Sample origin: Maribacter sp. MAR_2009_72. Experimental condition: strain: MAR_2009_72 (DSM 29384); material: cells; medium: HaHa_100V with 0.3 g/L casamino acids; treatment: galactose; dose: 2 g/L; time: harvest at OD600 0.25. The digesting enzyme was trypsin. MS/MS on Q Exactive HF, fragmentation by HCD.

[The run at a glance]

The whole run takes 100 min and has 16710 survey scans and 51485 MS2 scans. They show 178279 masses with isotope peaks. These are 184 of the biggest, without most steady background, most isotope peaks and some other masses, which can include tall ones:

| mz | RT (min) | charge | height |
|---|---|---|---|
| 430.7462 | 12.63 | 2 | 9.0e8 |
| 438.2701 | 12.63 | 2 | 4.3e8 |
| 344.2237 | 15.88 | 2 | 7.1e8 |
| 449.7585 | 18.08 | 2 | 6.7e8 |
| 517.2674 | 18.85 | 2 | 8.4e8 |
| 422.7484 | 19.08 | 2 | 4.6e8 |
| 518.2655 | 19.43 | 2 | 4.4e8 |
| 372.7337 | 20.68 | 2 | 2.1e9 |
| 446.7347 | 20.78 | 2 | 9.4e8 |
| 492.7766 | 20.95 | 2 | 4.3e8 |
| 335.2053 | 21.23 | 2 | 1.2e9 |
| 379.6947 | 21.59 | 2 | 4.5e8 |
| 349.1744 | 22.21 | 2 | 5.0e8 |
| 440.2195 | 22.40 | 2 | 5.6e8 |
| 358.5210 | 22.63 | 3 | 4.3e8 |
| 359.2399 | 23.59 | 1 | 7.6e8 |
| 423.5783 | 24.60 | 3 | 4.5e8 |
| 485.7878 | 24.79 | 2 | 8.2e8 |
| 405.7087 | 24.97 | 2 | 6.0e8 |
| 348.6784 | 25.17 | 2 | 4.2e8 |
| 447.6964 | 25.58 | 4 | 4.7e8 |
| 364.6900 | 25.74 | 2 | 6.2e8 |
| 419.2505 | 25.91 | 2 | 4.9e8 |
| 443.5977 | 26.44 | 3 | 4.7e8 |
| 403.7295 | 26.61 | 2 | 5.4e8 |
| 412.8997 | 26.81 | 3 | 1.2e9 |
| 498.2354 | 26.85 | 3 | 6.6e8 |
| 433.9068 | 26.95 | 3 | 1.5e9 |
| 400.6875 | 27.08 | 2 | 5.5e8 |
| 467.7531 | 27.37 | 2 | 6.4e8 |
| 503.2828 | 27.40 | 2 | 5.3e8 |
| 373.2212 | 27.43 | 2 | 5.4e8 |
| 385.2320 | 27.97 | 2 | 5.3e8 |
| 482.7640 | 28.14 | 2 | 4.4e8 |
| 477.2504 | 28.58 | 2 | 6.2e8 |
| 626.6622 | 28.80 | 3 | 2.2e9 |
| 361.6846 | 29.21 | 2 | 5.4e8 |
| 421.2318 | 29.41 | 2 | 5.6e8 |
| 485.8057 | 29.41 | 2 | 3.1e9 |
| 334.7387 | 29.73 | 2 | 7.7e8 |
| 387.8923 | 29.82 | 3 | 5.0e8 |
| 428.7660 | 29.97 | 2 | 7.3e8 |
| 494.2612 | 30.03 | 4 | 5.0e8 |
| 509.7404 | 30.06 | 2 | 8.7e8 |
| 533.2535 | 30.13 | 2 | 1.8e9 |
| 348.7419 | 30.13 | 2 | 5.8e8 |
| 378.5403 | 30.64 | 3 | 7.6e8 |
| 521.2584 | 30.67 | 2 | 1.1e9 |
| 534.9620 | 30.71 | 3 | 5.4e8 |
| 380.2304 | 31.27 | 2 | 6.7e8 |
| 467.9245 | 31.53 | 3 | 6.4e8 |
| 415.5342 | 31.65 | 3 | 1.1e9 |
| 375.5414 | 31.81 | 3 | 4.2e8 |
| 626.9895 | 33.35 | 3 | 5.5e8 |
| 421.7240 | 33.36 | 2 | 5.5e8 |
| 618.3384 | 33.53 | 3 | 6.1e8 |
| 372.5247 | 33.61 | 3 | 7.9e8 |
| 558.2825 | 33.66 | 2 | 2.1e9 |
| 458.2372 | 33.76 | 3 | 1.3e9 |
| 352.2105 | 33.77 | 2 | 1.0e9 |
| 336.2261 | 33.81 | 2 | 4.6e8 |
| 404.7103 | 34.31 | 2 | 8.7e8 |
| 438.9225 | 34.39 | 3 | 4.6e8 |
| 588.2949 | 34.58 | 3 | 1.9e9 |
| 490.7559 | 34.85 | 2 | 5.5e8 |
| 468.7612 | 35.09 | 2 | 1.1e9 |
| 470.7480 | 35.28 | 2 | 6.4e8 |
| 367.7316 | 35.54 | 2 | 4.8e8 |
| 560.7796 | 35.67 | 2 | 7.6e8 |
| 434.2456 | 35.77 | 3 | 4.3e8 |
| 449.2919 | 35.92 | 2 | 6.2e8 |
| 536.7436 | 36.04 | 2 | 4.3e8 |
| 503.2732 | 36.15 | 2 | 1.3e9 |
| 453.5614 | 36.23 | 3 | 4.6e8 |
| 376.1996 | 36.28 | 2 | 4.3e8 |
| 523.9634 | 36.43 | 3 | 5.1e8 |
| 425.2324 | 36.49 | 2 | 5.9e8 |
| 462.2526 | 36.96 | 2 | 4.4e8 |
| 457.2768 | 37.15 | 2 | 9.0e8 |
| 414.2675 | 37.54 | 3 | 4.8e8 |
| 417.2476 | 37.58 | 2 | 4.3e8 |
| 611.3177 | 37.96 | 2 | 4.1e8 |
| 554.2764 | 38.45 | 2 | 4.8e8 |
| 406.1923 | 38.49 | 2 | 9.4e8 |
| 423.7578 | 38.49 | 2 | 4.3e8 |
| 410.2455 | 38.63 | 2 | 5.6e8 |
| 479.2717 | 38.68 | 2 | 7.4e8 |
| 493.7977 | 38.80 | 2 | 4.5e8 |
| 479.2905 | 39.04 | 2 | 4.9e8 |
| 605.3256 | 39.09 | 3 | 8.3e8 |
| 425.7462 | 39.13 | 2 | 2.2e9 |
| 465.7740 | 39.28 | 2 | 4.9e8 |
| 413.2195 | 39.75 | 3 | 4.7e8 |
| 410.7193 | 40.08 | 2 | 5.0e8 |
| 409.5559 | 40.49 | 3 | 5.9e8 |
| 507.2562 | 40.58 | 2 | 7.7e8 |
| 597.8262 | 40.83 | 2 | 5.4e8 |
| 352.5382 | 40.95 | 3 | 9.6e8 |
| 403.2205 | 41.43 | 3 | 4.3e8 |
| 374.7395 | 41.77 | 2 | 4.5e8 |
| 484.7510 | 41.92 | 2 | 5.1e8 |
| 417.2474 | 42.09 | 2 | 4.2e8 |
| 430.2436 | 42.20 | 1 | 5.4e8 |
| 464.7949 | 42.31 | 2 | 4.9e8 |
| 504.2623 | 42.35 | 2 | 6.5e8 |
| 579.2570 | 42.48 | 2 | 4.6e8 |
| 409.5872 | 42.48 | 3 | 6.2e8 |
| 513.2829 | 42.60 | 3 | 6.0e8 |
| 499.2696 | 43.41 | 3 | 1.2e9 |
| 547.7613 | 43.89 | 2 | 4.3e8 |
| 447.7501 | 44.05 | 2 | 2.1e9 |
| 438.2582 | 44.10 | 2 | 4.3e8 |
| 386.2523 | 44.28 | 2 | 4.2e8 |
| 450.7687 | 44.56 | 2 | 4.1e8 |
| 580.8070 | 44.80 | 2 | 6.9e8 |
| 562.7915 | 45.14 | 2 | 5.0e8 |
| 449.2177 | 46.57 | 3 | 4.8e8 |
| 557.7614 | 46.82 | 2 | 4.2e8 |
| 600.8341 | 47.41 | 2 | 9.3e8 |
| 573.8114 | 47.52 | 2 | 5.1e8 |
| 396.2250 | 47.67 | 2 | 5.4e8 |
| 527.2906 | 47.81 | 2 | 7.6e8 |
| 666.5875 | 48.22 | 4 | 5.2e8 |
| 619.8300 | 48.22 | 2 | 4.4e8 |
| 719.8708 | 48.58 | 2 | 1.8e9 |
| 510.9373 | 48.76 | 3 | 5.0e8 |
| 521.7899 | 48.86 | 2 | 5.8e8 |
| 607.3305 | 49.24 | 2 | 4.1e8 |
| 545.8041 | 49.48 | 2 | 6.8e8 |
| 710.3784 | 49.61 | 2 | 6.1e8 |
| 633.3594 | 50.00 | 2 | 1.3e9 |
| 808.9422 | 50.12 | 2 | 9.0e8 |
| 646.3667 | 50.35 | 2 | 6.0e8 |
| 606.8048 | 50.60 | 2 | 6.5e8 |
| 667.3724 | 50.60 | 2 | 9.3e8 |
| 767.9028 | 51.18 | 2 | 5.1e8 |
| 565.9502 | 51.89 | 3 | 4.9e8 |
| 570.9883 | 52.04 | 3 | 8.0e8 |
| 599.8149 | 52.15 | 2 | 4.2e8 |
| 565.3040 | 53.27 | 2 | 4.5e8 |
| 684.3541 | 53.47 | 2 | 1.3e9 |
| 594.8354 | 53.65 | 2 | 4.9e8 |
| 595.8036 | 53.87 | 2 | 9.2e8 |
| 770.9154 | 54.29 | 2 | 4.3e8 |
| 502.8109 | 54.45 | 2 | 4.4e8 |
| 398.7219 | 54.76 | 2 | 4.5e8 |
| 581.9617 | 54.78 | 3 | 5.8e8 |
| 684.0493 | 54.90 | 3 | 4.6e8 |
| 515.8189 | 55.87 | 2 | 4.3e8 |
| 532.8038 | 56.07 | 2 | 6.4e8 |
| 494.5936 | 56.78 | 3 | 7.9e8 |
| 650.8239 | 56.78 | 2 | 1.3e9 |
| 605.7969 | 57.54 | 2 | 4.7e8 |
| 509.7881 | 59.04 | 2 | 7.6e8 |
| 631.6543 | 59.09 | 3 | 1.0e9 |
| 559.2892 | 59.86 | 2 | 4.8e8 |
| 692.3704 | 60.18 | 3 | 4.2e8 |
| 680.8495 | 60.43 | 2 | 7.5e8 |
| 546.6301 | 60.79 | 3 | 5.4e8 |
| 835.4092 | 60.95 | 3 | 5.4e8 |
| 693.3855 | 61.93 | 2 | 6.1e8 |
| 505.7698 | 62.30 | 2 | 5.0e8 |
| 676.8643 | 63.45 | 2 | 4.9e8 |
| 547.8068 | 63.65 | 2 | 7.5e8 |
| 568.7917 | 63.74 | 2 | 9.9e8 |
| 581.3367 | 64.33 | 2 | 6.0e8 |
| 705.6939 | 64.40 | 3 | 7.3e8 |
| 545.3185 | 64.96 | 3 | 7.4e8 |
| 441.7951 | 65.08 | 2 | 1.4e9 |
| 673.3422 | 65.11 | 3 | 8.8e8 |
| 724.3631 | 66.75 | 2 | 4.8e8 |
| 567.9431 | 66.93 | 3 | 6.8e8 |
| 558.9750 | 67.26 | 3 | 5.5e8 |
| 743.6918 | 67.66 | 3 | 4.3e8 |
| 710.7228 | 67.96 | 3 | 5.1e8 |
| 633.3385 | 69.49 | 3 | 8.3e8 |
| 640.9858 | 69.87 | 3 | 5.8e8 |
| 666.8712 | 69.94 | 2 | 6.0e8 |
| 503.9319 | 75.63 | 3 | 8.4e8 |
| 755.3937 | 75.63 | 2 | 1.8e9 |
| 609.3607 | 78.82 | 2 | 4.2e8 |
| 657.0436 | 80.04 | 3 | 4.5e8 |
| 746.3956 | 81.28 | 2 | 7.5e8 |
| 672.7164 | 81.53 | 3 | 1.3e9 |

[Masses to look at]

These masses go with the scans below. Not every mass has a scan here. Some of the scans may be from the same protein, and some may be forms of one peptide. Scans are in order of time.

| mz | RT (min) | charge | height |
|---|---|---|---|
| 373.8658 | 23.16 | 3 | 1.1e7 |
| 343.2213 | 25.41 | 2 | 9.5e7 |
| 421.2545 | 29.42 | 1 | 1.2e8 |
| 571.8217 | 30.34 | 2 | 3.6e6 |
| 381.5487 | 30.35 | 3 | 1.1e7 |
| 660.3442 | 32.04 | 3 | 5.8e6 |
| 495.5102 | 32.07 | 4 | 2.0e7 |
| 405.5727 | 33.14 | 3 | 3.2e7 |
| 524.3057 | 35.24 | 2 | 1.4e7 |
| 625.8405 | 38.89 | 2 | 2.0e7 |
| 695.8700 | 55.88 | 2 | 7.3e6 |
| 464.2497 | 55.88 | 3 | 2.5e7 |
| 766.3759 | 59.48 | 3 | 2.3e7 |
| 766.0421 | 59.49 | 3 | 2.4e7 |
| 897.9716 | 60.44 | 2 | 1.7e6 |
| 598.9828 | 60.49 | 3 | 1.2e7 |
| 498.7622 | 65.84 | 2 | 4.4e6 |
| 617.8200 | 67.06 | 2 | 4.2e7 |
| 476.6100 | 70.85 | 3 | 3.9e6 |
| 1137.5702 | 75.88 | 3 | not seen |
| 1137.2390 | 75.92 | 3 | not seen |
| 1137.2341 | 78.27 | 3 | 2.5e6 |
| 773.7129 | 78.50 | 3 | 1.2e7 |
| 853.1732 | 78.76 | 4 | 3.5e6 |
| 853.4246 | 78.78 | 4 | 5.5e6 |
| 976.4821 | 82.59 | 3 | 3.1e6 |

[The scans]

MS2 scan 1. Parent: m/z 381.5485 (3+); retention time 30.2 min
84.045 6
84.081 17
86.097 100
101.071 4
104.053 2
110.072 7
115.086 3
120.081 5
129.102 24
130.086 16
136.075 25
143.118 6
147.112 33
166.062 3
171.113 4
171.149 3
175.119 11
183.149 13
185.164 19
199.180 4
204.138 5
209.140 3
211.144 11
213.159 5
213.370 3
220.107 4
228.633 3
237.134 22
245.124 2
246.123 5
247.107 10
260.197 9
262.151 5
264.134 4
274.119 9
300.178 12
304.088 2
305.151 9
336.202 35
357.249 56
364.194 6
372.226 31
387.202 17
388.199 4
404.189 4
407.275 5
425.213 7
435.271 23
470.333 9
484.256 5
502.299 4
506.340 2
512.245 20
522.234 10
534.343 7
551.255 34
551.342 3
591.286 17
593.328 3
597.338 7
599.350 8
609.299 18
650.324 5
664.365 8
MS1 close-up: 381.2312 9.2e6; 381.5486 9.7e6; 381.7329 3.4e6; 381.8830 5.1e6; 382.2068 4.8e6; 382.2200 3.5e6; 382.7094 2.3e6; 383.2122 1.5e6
Sequences that fit:
1) VHVVVPSYSR (99%)
Annotated peaks: 175.119 -> y1 | 262.151 -> y2 | 425.213 -> y3 | 512.245 -> y4 | 609.299 -> y5 | 305.151 -> y5++ | 237.134 -> b2 | 336.202 -> b3 | 435.271 -> b4 | 534.343 -> b5 | 245.124 -> y2-NH3 | 591.286 -> y5-H2O | 209.140 -> a2 | 407.275 -> a4 | 506.340 -> a5 | 110.072 -> imm. H | 136.075 -> imm. Y

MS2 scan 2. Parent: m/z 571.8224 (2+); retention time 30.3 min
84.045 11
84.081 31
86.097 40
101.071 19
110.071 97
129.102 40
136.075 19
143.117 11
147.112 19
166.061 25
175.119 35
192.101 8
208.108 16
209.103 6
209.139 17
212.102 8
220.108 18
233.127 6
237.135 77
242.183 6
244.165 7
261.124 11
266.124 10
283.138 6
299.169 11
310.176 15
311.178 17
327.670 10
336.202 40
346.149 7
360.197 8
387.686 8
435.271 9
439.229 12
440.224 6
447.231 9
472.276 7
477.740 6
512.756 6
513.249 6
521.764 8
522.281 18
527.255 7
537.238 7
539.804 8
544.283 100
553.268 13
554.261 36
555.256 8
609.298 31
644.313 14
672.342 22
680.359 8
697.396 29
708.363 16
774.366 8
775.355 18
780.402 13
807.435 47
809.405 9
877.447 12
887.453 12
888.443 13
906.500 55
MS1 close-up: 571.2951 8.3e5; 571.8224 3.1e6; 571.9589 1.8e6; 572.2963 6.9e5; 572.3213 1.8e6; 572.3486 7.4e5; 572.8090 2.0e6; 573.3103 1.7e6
Same neutral mass as scan 1, at another charge and at about the same time. Recurring here: scan 1's b2, b3, b4, y1 and y5.
Sequences that fit:
1) VHVVVPSYSR (99%)
Annotated peaks: 175.119 -> y1 | 609.298 -> y5 | 708.363 -> y6 | 807.435 -> y7 | 906.500 -> y8 | 522.281 -> y9++ | 237.135 -> b2 | 336.202 -> b3 | 435.271 -> b4 | 209.139 -> a2 | 110.071 -> imm. H | 136.075 -> imm. Y

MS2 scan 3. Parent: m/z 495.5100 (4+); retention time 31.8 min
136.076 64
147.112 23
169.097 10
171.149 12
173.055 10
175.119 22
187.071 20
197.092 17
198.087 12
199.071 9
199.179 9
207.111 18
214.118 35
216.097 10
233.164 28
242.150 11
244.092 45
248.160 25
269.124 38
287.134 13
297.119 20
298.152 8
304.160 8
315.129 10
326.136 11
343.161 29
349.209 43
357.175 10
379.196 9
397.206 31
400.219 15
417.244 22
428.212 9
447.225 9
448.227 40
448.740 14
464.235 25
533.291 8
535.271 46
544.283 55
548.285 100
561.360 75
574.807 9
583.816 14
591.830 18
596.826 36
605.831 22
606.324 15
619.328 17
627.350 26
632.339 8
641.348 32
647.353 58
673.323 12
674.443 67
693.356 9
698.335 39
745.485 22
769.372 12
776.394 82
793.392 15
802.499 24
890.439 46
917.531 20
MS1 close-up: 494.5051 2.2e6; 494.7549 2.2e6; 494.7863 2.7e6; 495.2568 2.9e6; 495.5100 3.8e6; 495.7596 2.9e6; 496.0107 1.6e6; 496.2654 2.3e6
Sequences that fit:
1) VVDRRPGDITTAYADTTK (90%)
Annotated peaks: 147.112 -> y1 | 248.160 -> y2 | 349.209 -> y3 | 464.235 -> y4 | 535.271 -> y5 | 698.335 -> y6 | 769.372 -> y7 | 605.831 -> b11++ | 641.348 -> b12++ | 544.283 -> b15+++ | 596.826 -> b11-H2O++ | 632.339 -> b12-H2O++ | 171.149 -> a2 | 136.076 -> imm. Y

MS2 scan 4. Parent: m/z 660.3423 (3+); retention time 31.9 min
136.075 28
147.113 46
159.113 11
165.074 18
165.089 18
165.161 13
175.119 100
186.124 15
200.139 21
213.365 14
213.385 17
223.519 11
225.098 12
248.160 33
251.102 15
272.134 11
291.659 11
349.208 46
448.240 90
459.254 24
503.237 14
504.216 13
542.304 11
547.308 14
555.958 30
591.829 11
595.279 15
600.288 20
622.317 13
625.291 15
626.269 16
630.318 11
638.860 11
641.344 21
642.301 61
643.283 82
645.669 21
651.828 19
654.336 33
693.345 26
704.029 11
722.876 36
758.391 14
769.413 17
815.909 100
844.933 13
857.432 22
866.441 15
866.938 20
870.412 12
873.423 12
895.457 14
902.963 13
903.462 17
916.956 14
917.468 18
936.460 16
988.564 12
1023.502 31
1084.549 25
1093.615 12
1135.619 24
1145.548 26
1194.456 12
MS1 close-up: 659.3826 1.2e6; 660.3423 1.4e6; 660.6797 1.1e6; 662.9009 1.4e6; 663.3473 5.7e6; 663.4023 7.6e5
The same neutral mass as scan 3, at another charge and at about the same time. The peaks in common include that scan's b12++, y1, y2 and y3.
Sequences that fit:
1) VVDRRPGDITTAYADTTK (99%)
Annotated peaks: 147.113 -> y1 | 248.160 -> y2 | 349.208 -> y3 | 870.412 -> y8 | 1084.549 -> y10 | 600.288 -> y11++ | 555.958 -> y15+++ | 895.457 -> b8 | 448.240 -> b8++ | 641.344 -> b12++ | 722.876 -> b13++ | 758.391 -> b14++ | 815.909 -> b15++ | 866.441 -> b16++ | 916.956 -> b17++ | 857.432 -> b16-H2O++ | 654.336 -> prec-H2O+++ | 136.075 -> imm. Y | 866.938 -> b16++ M+1

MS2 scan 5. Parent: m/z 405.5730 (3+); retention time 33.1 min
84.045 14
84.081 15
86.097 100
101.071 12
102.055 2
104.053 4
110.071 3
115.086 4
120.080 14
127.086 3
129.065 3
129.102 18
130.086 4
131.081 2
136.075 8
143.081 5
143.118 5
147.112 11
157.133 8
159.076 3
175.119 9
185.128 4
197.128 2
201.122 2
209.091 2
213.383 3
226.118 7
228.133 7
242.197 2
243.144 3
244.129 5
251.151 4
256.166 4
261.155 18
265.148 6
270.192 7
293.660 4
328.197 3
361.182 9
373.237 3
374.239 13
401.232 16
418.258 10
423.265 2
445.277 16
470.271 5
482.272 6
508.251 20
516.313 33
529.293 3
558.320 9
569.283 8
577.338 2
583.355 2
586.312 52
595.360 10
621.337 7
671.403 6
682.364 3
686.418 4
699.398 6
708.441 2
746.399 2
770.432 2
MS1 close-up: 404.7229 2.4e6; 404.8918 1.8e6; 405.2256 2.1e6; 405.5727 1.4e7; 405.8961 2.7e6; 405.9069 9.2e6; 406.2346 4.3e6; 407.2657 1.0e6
Sequences that fit: no confident match

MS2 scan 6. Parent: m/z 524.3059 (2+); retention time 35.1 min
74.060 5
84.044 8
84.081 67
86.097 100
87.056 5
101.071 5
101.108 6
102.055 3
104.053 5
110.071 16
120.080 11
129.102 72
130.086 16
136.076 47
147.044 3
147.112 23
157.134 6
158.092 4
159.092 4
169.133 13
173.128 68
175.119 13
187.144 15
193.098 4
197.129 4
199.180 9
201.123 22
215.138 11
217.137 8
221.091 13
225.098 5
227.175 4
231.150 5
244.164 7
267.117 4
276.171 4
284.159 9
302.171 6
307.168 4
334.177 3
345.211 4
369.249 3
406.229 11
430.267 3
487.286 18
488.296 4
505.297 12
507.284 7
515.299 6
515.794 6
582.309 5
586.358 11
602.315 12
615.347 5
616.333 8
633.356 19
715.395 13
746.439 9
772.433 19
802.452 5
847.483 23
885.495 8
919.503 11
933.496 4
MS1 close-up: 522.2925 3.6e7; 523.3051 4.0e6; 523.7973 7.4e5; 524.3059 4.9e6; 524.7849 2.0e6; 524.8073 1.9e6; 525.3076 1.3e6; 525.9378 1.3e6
Sequences that fit:
1) KFWVGPSVK (90%)
Annotated peaks: 147.112 -> y1 | 430.267 -> y4 | 487.286 -> y5 | 586.358 -> y6 | 772.433 -> y7 | 919.503 -> y8 | 276.171 -> b2 | 715.395 -> b6 | 129.102 -> y1-H2O | 130.086 -> y1-NH3 | 101.108 -> a1 | 515.299 -> prec-H2O++ | 515.794 -> prec-NH3++ | 84.081 -> imm. K-NH3 | 120.080 -> imm. F | 159.092 -> imm. W
Probable second peptide in the scan: SLTLQVGTTK (2+, m/z 524.31): 201.123 -> b2 | 302.171 -> b3 | 406.229 -> y4 | 505.297 -> y5 | 633.356 -> y6 | 746.439 -> y7

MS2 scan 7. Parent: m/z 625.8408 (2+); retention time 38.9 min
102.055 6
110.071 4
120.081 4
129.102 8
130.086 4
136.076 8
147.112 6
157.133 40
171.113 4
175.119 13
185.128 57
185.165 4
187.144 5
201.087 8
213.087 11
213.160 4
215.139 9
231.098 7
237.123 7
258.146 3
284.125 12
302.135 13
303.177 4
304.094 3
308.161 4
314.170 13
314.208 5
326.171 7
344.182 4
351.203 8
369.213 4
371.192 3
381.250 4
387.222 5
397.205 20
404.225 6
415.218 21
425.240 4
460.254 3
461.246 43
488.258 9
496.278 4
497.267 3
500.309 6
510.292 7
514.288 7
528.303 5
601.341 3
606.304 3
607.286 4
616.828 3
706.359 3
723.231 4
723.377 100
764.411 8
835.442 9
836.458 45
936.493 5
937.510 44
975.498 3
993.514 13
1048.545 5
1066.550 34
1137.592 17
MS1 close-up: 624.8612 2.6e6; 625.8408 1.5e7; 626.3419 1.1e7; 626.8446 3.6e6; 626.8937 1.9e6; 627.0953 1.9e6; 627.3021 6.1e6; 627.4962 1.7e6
Sequences that fit:
1) IAETLVYGTQR (99%)
Annotated peaks: 175.119 -> y1 | 303.177 -> y2 | 404.225 -> y3 | 461.246 -> y4 | 723.377 -> y6 | 836.458 -> y7 | 937.510 -> y8 | 1066.550 -> y9 | 1137.592 -> y10 | 185.128 -> b2 | 314.170 -> b3 | 415.218 -> b4 | 528.303 -> b5 | 606.304 -> y5-H2O | 607.286 -> y5-NH3 | 460.254 -> y8-H2O++ | 1048.545 -> y9-H2O | 397.205 -> b4-H2O | 510.292 -> b5-H2O | 157.133 -> a2 | 387.222 -> a4 | 500.309 -> a5 | 185.165 -> int(LV-CO) | 187.144 -> int(TL-CO) | 201.087 -> int(AE) | 213.087 -> int(ET-H2O) | 213.160 -> int(LV) | 215.139 -> int(TL) | 231.098 -> int(ET) | 284.125 -> int(AET-H2O) | 302.135 -> int(AET) | 314.208 -> int(TLV) | 326.171 -> int(ETL-H2O) | 344.182 -> int(ETL) | 102.055 -> imm. E | 136.076 -> imm. Y

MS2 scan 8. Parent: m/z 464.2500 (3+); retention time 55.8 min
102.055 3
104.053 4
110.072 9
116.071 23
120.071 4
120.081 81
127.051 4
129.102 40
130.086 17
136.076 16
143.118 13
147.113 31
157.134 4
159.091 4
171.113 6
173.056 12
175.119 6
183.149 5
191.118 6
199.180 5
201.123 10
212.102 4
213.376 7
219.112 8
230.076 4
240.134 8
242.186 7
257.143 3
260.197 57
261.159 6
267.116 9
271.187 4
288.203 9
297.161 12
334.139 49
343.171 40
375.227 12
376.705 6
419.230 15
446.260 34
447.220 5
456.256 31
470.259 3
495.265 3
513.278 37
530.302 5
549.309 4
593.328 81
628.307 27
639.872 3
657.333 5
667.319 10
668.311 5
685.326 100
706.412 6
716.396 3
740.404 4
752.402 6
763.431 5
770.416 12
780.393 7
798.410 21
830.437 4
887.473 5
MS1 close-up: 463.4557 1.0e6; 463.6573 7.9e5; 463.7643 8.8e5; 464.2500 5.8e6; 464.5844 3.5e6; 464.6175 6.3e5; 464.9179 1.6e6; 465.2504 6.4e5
Sequences that fit:
1) RADLGDGLFADIK (99%)
From: peptidylprolyl isomerase (SAMN05192540_2470, A0A1H4Q469, Maribacter dokdonensis)
Annotated peaks: 147.113 -> y1 | 260.197 -> y2 | 375.227 -> y3 | 446.260 -> y4 | 593.328 -> y5 | 706.412 -> y6 | 763.431 -> y7 | 343.171 -> b3 | 456.256 -> b4 | 513.278 -> b5 | 257.143 -> b5++ | 628.307 -> b6 | 685.326 -> b7 | 798.410 -> b8 | 129.102 -> y1-H2O | 130.086 -> y1-NH3 | 242.186 -> y2-H2O | 495.265 -> b5-H2O | 667.319 -> b7-H2O | 780.393 -> b8-H2O | 657.333 -> a7 | 770.416 -> a8 | 143.118 -> int(LG-CO) | 171.113 -> int(LG) | 173.056 -> int(GD) | 191.118 -> int(FA-CO) | 219.112 -> int(FA) | 230.076 -> int(GDG) | 261.159 -> int(LF) | 334.139 -> int(FAD) | 120.081 -> imm. F

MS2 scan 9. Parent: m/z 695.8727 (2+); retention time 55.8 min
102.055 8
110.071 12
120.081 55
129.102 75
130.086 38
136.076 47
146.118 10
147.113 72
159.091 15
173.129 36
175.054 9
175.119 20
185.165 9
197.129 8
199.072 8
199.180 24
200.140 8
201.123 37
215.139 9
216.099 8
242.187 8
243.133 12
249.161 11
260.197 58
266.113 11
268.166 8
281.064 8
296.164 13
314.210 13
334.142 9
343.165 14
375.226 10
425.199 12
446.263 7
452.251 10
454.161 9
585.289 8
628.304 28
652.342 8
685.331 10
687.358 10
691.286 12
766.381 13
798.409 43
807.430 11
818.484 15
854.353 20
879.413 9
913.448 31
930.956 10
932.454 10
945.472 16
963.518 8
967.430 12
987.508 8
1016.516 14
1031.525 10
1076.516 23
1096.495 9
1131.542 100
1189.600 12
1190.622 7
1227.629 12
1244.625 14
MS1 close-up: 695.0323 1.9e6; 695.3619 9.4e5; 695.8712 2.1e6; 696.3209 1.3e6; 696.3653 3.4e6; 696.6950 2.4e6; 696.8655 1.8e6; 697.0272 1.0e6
Same neutral mass as scan 8, in a different charge state and at about the same time. Shared peaks include that scan's b6, b7, b8, y1, y2, y3 and y4.
Sequences that fit:
1) RADLGDGLFADIK (99%)
From: peptidylprolyl isomerase (SAMN05192540_2470, A0A1H4Q469, Maribacter dokdonensis)
Annotated peaks: 147.113 -> y1 | 260.197 -> y2 | 375.226 -> y3 | 446.263 -> y4 | 628.304 -> b6 | 685.331 -> b7 | 343.165 -> b7++ | 798.409 -> b8 | 945.472 -> b9 | 1016.516 -> b10 | 1131.542 -> b11 | 1244.625 -> b12 | 129.102 -> y1-H2O | 130.086 -> y1-NH3 | 242.187 -> y2-H2O | 687.358 -> prec-NH3++ | 334.142 -> int(FAD) | 120.081 -> imm. F

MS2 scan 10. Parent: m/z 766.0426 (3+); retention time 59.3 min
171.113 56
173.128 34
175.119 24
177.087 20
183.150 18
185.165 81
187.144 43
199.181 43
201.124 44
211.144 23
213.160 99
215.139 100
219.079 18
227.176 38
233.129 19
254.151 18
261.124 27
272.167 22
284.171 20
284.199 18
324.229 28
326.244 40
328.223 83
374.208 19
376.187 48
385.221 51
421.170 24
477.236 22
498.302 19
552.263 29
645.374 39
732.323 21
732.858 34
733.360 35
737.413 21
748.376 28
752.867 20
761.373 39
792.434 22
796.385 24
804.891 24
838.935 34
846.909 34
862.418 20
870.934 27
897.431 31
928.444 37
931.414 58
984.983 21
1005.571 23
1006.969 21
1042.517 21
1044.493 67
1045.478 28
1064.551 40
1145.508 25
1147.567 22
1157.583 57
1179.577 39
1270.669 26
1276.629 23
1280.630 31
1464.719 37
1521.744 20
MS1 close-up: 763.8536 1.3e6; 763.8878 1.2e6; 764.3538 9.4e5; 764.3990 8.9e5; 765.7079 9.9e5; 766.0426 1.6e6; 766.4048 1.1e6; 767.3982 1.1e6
Sequences that fit:
1) GILSM[Oxidation]ANSGPATN[Deamidated]GSQFFITHK selected as M+1 (85%)
From: peptidylprolyl isomerase (SAMN05192540_2470, A0A1H4Q469, Maribacter dokdonensis)
Annotated peaks: 284.171 -> y2 | 385.221 -> y3 | 498.302 -> y4 | 645.374 -> y5 | 792.434 -> y6 | 1064.551 -> y9 | 1179.577 -> y10 | 1280.630 -> y11 | 171.113 -> b2 | 284.199 -> b3

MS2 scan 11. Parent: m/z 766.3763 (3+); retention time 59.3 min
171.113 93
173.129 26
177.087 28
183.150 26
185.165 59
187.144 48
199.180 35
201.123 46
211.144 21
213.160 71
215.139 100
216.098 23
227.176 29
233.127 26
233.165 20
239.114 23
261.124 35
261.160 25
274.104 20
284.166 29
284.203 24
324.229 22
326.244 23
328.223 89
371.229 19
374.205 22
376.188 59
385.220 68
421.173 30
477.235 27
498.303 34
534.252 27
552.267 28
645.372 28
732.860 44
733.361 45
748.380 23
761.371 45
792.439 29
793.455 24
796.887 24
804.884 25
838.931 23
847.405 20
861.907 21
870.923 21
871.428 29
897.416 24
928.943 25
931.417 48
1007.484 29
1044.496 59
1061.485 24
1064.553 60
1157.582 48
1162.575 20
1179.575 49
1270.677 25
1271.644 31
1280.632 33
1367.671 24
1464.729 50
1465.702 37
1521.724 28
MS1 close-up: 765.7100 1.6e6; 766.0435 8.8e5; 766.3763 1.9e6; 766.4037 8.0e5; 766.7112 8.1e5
Sequences that fit:
1) GILSM[Oxidation]ANSGPATN[Deamidated]GSQFFITHK selected as M+2 (90%)
From: peptidylprolyl isomerase (SAMN05192540_2470, A0A1H4Q469, Maribacter dokdonensis)
Annotated peaks: 385.220 -> y3 | 498.303 -> y4 | 645.372 -> y5 | 792.439 -> y6 | 1064.553 -> y9 | 1179.575 -> y10 | 1280.632 -> y11 | 796.887 -> y15++ | 171.113 -> b2 | 371.229 -> b4 | 847.405 -> b9 | 274.104 -> int(TN[Deamidated]G)

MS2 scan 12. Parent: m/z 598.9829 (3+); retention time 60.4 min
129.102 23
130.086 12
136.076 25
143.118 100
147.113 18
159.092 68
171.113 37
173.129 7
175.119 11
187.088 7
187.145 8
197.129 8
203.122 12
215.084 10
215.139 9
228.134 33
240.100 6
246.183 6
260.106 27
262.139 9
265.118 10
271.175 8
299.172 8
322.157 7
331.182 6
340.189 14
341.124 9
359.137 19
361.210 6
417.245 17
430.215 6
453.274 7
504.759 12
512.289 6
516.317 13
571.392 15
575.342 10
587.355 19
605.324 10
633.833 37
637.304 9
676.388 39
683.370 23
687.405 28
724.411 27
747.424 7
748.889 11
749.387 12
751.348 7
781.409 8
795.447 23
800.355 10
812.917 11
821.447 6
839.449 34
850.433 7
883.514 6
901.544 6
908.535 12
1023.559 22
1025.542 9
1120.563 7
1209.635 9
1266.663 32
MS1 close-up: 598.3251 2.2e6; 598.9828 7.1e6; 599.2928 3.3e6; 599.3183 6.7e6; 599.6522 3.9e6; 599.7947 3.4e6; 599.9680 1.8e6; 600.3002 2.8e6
Sequences that fit:
1) AVGAMVGWDLAHAVGNVK (99%)
Annotated peaks: 147.113 -> y1 | 246.183 -> y2 | 417.245 -> y4 | 516.317 -> y5 | 587.355 -> y6 | 724.411 -> y7 | 795.447 -> y8 | 908.535 -> y9 | 1023.559 -> y10 | 512.289 -> y10++ | 1209.635 -> y11 | 605.324 -> y11++ | 1266.663 -> y12 | 633.833 -> y12++ | 683.370 -> y13++ | 748.889 -> y14++ | 812.917 -> y16++ | 171.113 -> b2 | 228.134 -> b3 | 299.172 -> b4 | 430.215 -> b5 | 129.102 -> y1-H2O | 130.086 -> y1-NH3 | 143.118 -> a2 | 271.175 -> a4 | 260.106 -> int(GAM) | 359.137 -> int(GWD) | 159.092 -> imm. W | 749.387 -> y14++ M+1

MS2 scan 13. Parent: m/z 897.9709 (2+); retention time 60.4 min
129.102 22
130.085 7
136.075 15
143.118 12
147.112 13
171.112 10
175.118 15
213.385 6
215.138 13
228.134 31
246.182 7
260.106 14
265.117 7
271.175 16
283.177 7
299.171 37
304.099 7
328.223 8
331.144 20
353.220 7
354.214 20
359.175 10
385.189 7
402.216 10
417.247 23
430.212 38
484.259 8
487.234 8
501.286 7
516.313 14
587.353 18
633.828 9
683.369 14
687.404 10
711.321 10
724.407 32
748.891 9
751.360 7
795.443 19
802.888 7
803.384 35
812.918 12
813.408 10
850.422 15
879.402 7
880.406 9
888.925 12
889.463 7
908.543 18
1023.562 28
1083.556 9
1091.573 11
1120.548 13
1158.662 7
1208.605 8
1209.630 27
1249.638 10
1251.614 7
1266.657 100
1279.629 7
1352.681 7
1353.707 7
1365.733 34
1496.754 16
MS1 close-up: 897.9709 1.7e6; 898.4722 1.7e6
The same neutral mass as scan 12, in a different charge state and at about the same time. The peaks in common include scan 12's y9, y10, y11, y12, y12++, y13++, y14++ and y16++.
Sequences that fit:
1) AVGAMVGWDLAHAVGNVK (99%)
Annotated peaks: 147.112 -> y1 | 246.182 -> y2 | 417.247 -> y4 | 516.313 -> y5 | 587.353 -> y6 | 724.407 -> y7 | 795.443 -> y8 | 908.543 -> y9 | 1023.562 -> y10 | 1209.630 -> y11 | 1266.657 -> y12 | 633.828 -> y12++ | 1365.733 -> y13 | 683.369 -> y13++ | 1496.754 -> y14 | 748.891 -> y14++ | 812.918 -> y16++ | 171.112 -> b2 | 228.134 -> b3 | 299.171 -> b4 | 430.212 -> b5 | 1208.605 -> b12 | 1279.629 -> b13 | 129.102 -> y1-H2O | 130.085 -> y1-NH3 | 1249.638 -> y12-NH3 | 143.118 -> a2 | 271.175 -> a4 | 402.216 -> a5 | 889.463 -> prec-NH3++ | 260.106 -> int(GAM) | 359.175 -> int(VGAM)

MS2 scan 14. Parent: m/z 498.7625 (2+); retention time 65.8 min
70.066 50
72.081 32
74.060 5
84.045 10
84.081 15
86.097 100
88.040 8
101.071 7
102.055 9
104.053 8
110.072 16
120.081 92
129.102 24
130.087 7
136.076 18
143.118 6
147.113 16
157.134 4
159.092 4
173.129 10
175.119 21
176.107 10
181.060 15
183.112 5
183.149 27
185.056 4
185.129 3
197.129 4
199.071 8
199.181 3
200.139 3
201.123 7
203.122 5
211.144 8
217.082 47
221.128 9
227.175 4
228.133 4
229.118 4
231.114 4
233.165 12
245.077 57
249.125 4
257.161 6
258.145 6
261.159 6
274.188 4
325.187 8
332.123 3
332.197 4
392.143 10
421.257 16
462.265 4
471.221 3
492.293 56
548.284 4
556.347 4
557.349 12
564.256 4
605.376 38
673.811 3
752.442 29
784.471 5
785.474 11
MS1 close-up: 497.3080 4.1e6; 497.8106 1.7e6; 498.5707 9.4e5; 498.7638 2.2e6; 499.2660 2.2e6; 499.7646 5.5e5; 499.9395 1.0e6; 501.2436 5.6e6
Sequences that fit:
1) DEFLAFVR (99%)
Annotated peaks: 175.119 -> y1 | 274.188 -> y2 | 421.257 -> y3 | 492.293 -> y4 | 605.376 -> y5 | 752.442 -> y6 | 245.077 -> b2 | 392.143 -> b3 | 257.161 -> y2-NH3 | 88.040 -> a1 | 217.082 -> a2 | 157.134 -> int(LA-CO) | 185.129 -> int(LA) | 233.165 -> int(FL-CO) | 261.159 -> int(FL) | 332.197 -> int(FLA) | 72.081 -> imm. V | 84.045 -> imm. E-H2O | 86.097 -> imm. L/I | 102.055 -> imm. E | 120.081 -> imm. F

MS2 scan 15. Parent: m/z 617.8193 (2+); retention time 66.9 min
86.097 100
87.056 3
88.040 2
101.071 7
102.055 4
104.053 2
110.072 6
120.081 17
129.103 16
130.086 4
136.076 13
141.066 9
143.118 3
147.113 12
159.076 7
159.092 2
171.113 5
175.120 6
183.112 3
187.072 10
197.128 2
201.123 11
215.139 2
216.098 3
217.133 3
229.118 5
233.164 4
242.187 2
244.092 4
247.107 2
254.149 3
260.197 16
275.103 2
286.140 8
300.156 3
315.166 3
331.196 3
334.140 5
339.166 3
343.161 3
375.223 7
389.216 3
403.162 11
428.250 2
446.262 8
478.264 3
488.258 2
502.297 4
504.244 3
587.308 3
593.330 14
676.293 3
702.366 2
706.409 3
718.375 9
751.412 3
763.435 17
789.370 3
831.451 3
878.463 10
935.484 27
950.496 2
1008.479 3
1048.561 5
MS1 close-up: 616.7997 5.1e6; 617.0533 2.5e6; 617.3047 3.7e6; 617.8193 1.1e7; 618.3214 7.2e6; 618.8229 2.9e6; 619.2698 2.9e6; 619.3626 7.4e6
Compared with scan 8, this peptide measures about 156.10 Da lighter. Recurring here: that scan's y1, y2, y3, y4, y5, y6 and y7. Shifted by that mass: scan 8's b3 to 187.072 (b2 here), b4 to 300.156 (b3 here).
Sequences that fit:
1) ADLGDGLFADIK (99%)
From: peptidylprolyl isomerase (SAMN05192540_2470, A0A1H4Q469, Maribacter dokdonensis)
Annotated peaks: 147.113 -> y1 | 260.197 -> y2 | 375.223 -> y3 | 446.262 -> y4 | 593.330 -> y5 | 706.409 -> y6 | 763.435 -> y7 | 878.463 -> y8 | 935.484 -> y9 | 1048.561 -> y10 | 187.072 -> b2 | 300.156 -> b3 | 129.103 -> y1-H2O | 130.086 -> y1-NH3 | 242.187 -> y2-H2O | 428.250 -> y4-H2O | 339.166 -> b4-H2O | 159.076 -> a2 | 143.118 -> int(LG-CO) | 171.113 -> int(LG) | 201.123 -> int(DL-CO) | 229.118 -> int(DL) | 286.140 -> int(DLG) | 334.140 -> int(FAD) | 343.161 -> int(LGDG) | 389.216 -> int(GLFA) | 86.097 -> imm. L/I | 88.040 -> imm. D | 120.081 -> imm. F

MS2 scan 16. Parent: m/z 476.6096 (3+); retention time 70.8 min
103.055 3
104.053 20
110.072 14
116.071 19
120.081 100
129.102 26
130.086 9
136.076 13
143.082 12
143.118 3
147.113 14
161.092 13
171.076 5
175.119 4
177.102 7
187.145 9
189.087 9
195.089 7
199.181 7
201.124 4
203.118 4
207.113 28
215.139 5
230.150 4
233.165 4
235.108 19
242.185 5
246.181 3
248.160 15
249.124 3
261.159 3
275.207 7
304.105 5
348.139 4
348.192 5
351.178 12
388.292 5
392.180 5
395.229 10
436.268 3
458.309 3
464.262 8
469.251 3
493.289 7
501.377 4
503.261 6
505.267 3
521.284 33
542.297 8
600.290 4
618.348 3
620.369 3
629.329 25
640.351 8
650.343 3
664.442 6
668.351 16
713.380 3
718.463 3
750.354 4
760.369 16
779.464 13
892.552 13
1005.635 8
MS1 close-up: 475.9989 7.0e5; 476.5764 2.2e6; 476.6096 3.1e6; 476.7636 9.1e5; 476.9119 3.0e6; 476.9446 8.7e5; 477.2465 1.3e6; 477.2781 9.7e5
Sequences that fit:
1) STSFLLDYLLKK (99%)
Annotated peaks: 147.113 -> y1 | 275.207 -> y2 | 388.292 -> y3 | 501.377 -> y4 | 664.442 -> y5 | 779.464 -> y6 | 892.552 -> y7 | 1005.635 -> y8 | 620.369 -> y10++ | 189.087 -> b2 | 129.102 -> y1-H2O | 130.086 -> y1-NH3 | 171.076 -> b2-H2O | 161.092 -> a2 | 348.192 -> int(SFL) | 392.180 -> int(LDY) | 505.267 -> int(LLDY) | 120.081 -> imm. F | 136.076 -> imm. Y
Probable second peptide in the scan: HGVGLGFMSFFTK (3+, m/z 476.58): 195.089 -> b2 | 248.160 -> y2 | 351.178 -> b4 | 395.229 -> y3 | 464.262 -> b5 | 521.284 -> b6 | 542.297 -> y4 | 629.329 -> y5 | 668.351 -> b7 | 760.369 -> y6

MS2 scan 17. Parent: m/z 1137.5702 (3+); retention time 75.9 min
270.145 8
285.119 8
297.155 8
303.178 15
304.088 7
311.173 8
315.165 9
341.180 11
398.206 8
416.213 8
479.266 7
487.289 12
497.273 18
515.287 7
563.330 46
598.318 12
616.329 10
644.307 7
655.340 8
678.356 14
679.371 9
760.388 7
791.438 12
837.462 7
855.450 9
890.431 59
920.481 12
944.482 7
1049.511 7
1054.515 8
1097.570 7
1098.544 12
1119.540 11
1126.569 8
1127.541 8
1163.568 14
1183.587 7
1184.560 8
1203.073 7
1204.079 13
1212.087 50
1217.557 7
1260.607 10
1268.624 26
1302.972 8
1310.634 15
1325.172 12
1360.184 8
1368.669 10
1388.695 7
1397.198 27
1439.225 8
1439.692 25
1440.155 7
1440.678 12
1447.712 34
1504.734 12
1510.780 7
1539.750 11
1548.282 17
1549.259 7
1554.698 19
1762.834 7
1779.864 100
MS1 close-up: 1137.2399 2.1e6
Sequences that fit:
1) AGVSSLTGSLLGNGSTNIPKDEFNEEIDFLGAR selected as M+2 (99%)
Annotated peaks: 303.178 -> y3 | 563.330 -> y5 | 678.356 -> y6 | 791.438 -> y7 | 920.481 -> y8 | 1049.511 -> y9 | 1163.568 -> y10 | 1310.634 -> y11 | 1439.692 -> y12 | 1554.698 -> y13 | 1779.864 -> y15 | 890.431 -> y15++ | 1054.515 -> y18++ | 1183.587 -> y21++ | 1212.087 -> y22++ | 1268.624 -> y23++ | 1325.172 -> y24++ | 1368.669 -> y25++ | 1397.198 -> y26++ | 1447.712 -> y27++ | 315.165 -> b4 | 515.287 -> b6 | 616.329 -> b7 | 760.388 -> b9 | 1762.834 -> y15-NH3 | 1203.073 -> y22-H2O++ | 1360.184 -> y25-NH3++ | 1388.695 -> y26-NH3++ | 1439.225 -> y27-NH3++ | 297.155 -> b4-H2O | 497.273 -> b6-H2O | 598.318 -> b7-H2O | 655.340 -> b8-H2O | 855.450 -> b10-H2O | 487.289 -> a6 | 341.180 -> int(PKD) | 416.213 -> int(STNI)

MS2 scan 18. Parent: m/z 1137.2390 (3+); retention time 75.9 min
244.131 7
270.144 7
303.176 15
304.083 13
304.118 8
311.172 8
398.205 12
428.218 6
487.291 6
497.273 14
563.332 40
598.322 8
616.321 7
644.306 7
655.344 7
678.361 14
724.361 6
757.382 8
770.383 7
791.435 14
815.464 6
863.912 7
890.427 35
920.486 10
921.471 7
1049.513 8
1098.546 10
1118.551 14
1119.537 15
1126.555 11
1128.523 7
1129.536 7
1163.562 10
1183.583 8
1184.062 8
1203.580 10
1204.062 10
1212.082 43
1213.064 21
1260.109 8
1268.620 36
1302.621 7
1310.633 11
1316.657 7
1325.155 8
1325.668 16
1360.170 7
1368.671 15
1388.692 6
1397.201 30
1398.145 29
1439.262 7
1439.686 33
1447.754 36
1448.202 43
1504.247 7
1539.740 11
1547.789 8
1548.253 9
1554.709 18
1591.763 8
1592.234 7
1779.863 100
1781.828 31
Sequences that fit:
1) AGVSSLTGSLLGNGSTNIPKDEFNEEIDFLGAR selected as M+1 (99%)
Annotated peaks: 303.176 -> y3 | 563.332 -> y5 | 678.361 -> y6 | 791.435 -> y7 | 920.486 -> y8 | 1049.513 -> y9 | 1163.562 -> y10 | 1310.633 -> y11 | 1439.686 -> y12 | 1554.709 -> y13 | 1779.863 -> y15 | 890.427 -> y15++ | 1126.555 -> y20++ | 1183.583 -> y21++ | 1212.082 -> y22++ | 1268.620 -> y23++ | 1325.155 -> y24++ | 1368.671 -> y25++ | 1397.201 -> y26++ | 1504.247 -> y28++ | 1547.789 -> y29++ | 616.321 -> b7 | 1203.580 -> y22-NH3++ | 1260.109 -> y23-NH3++ | 1316.657 -> y24-NH3++ | 1360.170 -> y25-NH3++ | 1388.692 -> y26-NH3++ | 497.273 -> b6-H2O | 598.322 -> b7-H2O | 655.344 -> b8-H2O | 244.131 -> int(KD)

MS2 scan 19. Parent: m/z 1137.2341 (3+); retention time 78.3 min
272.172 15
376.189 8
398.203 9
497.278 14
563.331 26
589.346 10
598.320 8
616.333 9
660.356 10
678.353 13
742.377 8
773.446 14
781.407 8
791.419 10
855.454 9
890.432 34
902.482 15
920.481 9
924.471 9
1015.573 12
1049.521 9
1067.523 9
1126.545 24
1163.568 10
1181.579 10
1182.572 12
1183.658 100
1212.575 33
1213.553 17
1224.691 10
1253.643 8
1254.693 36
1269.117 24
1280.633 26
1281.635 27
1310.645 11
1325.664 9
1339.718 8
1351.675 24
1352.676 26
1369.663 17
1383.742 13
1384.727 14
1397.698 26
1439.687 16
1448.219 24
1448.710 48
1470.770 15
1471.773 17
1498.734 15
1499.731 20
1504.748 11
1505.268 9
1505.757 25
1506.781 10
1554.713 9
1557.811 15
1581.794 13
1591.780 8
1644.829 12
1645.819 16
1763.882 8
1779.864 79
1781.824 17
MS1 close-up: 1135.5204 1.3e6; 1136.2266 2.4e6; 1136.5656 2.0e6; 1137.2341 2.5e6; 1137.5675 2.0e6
Sequences that fit:
1) AGVSSLTGSLLGN[Deamidated]GSTNIPKDEFNEEIDFLGAR (95%)
Annotated peaks: 563.331 -> y5 | 678.353 -> y6 | 920.481 -> y8 | 1049.521 -> y9 | 1163.568 -> y10 | 1310.645 -> y11 | 1439.687 -> y12 | 1554.713 -> y13 | 1779.864 -> y15 | 890.432 -> y15++ | 1126.545 -> y20++ | 1212.575 -> y22++ | 1269.117 -> y23++ | 1325.664 -> y24++ | 1397.698 -> y26++ | 1448.219 -> y27++ | 1504.748 -> y28++ | 1591.780 -> y30++ | 616.333 -> b7 | 660.356 -> y6-H2O | 902.482 -> y8-H2O | 497.278 -> b6-H2O | 598.320 -> b7-H2O | 742.377 -> b9-H2O | 855.454 -> b10-H2O | 1499.731 -> b17-H2O | 376.189 -> int(IDF) | 1448.710 -> y27++ M+1

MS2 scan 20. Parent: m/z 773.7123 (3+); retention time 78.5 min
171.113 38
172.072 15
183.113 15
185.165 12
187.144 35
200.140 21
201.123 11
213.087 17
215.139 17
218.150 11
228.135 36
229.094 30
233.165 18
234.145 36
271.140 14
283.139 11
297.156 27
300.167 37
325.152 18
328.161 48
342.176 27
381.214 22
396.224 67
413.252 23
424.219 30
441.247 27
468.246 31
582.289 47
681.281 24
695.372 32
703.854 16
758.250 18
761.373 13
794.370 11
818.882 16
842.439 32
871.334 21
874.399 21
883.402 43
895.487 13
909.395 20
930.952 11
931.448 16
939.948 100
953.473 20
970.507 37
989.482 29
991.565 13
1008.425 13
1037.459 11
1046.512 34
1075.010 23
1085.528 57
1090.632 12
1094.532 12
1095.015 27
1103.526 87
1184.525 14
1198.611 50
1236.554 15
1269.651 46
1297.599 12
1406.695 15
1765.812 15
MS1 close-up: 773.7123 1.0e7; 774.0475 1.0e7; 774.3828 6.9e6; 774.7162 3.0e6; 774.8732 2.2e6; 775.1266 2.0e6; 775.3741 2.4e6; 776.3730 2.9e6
Sequences that fit:
1) IGGNVIEDDHALDQFLNSFSK (99%)
Annotated peaks: 234.145 -> y2 | 381.214 -> y3 | 468.246 -> y4 | 582.289 -> y5 | 695.372 -> y6 | 842.439 -> y7 | 970.507 -> y8 | 1085.528 -> y9 | 1198.611 -> y10 | 1269.651 -> y11 | 1406.695 -> y12 | 703.854 -> y12++ | 761.373 -> y13++ | 818.882 -> y14++ | 1765.812 -> y15 | 883.402 -> y15++ | 939.948 -> y16++ | 989.482 -> y17++ | 1046.512 -> y18++ | 1075.010 -> y19++ | 1103.526 -> y20++ | 171.113 -> b2 | 228.135 -> b3 | 342.176 -> b4 | 441.247 -> b5 | 953.473 -> y8-NH3 | 874.399 -> y15-H2O++ | 930.952 -> y16-H2O++ | 1094.532 -> y20-H2O++ | 1095.015 -> y20-NH3++ | 325.152 -> b4-NH3 | 424.219 -> b5-NH3 | 200.140 -> a3 | 413.252 -> a5 | 172.072 -> int(GN) | 229.094 -> int(GGN) | 271.140 -> int(GNV) | 328.161 -> int(GGNV) | 931.448 -> y16-H2O++ M+1

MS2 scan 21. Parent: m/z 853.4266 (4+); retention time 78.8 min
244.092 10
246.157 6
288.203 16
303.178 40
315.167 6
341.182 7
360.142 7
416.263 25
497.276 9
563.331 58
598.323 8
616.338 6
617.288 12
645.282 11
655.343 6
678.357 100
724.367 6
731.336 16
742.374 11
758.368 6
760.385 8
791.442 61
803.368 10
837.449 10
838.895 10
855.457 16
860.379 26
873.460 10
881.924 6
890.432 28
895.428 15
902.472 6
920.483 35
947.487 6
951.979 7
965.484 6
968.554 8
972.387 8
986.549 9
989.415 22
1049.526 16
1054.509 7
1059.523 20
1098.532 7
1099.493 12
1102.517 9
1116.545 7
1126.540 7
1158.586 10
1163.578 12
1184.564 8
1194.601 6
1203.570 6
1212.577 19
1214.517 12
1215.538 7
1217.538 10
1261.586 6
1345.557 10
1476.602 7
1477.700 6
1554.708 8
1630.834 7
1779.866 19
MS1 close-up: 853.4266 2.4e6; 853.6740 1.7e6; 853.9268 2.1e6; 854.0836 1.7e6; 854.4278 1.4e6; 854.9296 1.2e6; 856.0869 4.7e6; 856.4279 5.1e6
Sequences that fit:
1) AGVSSLTGSLLGN[Deamidated]GSTNIPKDEFNEEIDFLGAR selected as M+1 (85%)
Annotated peaks: 246.157 -> y2 | 303.178 -> y3 | 416.263 -> y4 | 563.331 -> y5 | 678.357 -> y6 | 791.442 -> y7 | 920.483 -> y8 | 1049.526 -> y9 | 1163.578 -> y10 | 1554.708 -> y13 | 1779.866 -> y15 | 890.432 -> y15++ | 1054.509 -> y18++ | 1126.540 -> y20++ | 1212.577 -> y22++ | 315.167 -> b4 | 616.338 -> b7 | 760.385 -> b9 | 873.460 -> b10 | 986.549 -> b11 | 1158.586 -> b13 | 1630.834 -> b18 | 902.472 -> y8-H2O | 881.924 -> y15-NH3++ | 1203.570 -> y22-H2O++ | 497.276 -> b6-H2O | 598.323 -> b7-H2O | 655.343 -> b8-H2O | 742.374 -> b9-H2O | 855.457 -> b10-H2O | 968.554 -> b11-H2O | 244.092 -> int(NE) | 341.182 -> int(PKD) | 731.336 -> int(PKDEFN)

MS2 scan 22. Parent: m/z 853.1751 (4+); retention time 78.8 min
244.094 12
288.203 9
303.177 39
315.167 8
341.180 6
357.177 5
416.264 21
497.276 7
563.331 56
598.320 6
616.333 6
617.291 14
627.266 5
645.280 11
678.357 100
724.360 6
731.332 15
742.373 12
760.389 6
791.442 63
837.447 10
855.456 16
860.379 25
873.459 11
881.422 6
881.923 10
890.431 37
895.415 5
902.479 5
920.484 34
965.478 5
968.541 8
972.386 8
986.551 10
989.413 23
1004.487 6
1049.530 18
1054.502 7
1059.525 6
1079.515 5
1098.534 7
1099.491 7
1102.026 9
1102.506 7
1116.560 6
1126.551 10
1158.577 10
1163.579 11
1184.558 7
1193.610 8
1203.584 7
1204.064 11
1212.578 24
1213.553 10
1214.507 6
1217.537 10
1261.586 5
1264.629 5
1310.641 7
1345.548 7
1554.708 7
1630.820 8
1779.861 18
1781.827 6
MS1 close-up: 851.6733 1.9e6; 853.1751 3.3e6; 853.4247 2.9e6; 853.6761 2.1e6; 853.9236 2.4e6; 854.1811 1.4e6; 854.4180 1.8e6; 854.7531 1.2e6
The same neutral mass as scan 19, at another charge. Shared peaks include scan 19's y9, y10, y11, y13, y15, y15++, y20++ and y22++.
Sequences that fit:
1) AGVSSLTGSLLGN[Deamidated]GSTNIPKDEFNEEIDFLGAR (55%)
2) AGVSSLTGSLLGNGSTN[Deamidated]IPKDEFNEEIDFLGAR (35%)
Annotated peaks under the best match: 303.177 -> y3 | 416.264 -> y4 | 563.331 -> y5 | 678.357 -> y6 | 791.442 -> y7 | 920.484 -> y8 | 1049.530 -> y9 | 1163.579 -> y10 | 1310.641 -> y11 | 1554.708 -> y13 | 1779.861 -> y15 | 890.431 -> y15++ | 1054.502 -> y18++ | 1126.551 -> y20++ | 1212.578 -> y22++ | 315.167 -> b4 | 616.333 -> b7 | 760.389 -> b9 | 873.459 -> b10 | 986.551 -> b11 | 1630.820 -> b18 | 902.479 -> y8-H2O | 881.422 -> y15-H2O++ | 881.923 -> y15-NH3++ | 1203.584 -> y22-H2O++ | 1204.064 -> y22-NH3++ | 497.276 -> b6-H2O | 598.320 -> b7-H2O | 742.373 -> b9-H2O | 855.456 -> b10-H2O | 968.541 -> b11-H2O | 244.094 -> int(NE) | 341.180 -> int(PKD) | 617.291 -> int(PKDEF)

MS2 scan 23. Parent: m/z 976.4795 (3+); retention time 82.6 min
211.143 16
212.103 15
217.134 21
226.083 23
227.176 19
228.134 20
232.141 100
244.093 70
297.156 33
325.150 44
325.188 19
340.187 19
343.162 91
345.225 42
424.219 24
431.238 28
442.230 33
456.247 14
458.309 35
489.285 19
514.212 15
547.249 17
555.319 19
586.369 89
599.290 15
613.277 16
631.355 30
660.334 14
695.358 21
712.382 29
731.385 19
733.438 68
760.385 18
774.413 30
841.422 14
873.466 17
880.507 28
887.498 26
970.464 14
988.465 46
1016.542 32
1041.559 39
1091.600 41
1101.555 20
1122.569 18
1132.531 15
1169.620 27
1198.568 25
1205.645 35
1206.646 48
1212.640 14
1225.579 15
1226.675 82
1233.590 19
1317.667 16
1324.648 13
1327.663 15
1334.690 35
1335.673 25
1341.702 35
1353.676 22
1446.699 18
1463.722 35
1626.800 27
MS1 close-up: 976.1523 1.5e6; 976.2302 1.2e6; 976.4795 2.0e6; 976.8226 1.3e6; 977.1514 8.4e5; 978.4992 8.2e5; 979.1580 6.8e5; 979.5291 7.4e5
Sequences that fit:
1) ENVVLGFDNLAQYEENNPFFGALIGR selected as M+1 (50%)
2) ENVVLGFDNLAQ[Deamidated]YEENNPFFGALIGR (35%)
3) ENVVLGFDNLAQYEEN[Deamidated]NPFFGALIGR (10%)
Annotated peaks under the best match: 232.141 -> y2 | 345.225 -> y3 | 458.309 -> y4 | 586.369 -> y6 | 733.438 -> y7 | 880.507 -> y8 | 489.285 -> y9++ | 1091.600 -> y10 | 1205.645 -> y11 | 1334.690 -> y12 | 1626.800 -> y14 | 244.093 -> b2 | 343.162 -> b3 | 442.230 -> b4 | 555.319 -> b5 | 988.465 -> b9 | 1101.555 -> b10 | 1463.722 -> b13 | 1317.667 -> y12-NH3 | 226.083 -> b2-H2O | 325.150 -> b3-H2O | 424.219 -> b4-H2O | 1446.699 -> b13-NH3 | 212.103 -> int(NP) | 227.176 -> int(LI) | 228.134 -> int(NL) | 1206.646 -> y11 M+1

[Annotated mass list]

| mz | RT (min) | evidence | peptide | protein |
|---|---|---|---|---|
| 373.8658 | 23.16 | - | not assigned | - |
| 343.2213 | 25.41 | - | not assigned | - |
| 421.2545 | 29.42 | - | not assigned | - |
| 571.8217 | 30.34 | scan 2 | VHVVVPSYSR | - |
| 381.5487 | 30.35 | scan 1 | VHVVVPSYSR | - |
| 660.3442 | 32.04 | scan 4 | VVDRRPGDITTAYADTTK | - |
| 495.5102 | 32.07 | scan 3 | VVDRRPGDITTAYADTTK | - |
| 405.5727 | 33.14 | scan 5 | not assigned | - |
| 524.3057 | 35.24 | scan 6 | KFWVGPSVK | - |
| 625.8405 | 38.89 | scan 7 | IAETLVYGTQR | - |
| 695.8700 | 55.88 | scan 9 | RADLGDGLFADIK | peptidylprolyl isomerase (A0A1H4Q469) |
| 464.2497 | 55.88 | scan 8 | RADLGDGLFADIK | peptidylprolyl isomerase (A0A1H4Q469) |
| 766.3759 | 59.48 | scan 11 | GILSM[Oxidation]ANSGPATN[Deamidated]GSQFFITHK selected as M+2 | peptidylprolyl isomerase (A0A1H4Q469) |
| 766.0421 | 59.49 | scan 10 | GILSM[Oxidation]ANSGPATN[Deamidated]GSQFFITHK selected as M+1 | peptidylprolyl isomerase (A0A1H4Q469) |
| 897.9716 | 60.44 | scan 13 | AVGAMVGWDLAHAVGNVK | - |
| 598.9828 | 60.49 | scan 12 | AVGAMVGWDLAHAVGNVK | - |
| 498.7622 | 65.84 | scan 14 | DEFLAFVR | - |
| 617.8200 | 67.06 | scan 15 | ADLGDGLFADIK | peptidylprolyl isomerase (A0A1H4Q469) |
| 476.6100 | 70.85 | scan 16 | STSFLLDYLLKK | - |
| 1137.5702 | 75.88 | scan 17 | AGVSSLTGSLLGNGSTNIPKDEFNEEIDFLGAR selected as M+2 | - |
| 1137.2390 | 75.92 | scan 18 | AGVSSLTGSLLGNGSTNIPKDEFNEEIDFLGAR selected as M+1 | - |
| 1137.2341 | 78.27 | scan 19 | AGVSSLTGSLLGN[Deamidated]GSTNIPKDEFNEEIDFLGAR | - |
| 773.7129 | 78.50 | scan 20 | IGGNVIEDDHALDQFLNSFSK | - |
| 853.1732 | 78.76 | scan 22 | AGVSSLTGSLLGN[Deamidated]GSTNIPKDEFNEEIDFLGAR (site uncertain) | - |
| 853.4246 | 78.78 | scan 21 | AGVSSLTGSLLGN[Deamidated]GSTNIPKDEFNEEIDFLGAR selected as M+1 | - |
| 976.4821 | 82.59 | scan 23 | ENVVLGFDNLAQYEENNPFFGALIGR selected as M+1 (uncertain) | - |

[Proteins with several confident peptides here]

- Scans 8, 9, 10, 11 and 15: 3 peptides of peptidylprolyl isomerase (SAMN05192540_2470, A0A1H4Q469, Maribacter dokdonensis). These scans cover residues 26-38 and 126-147 of its 382 residues.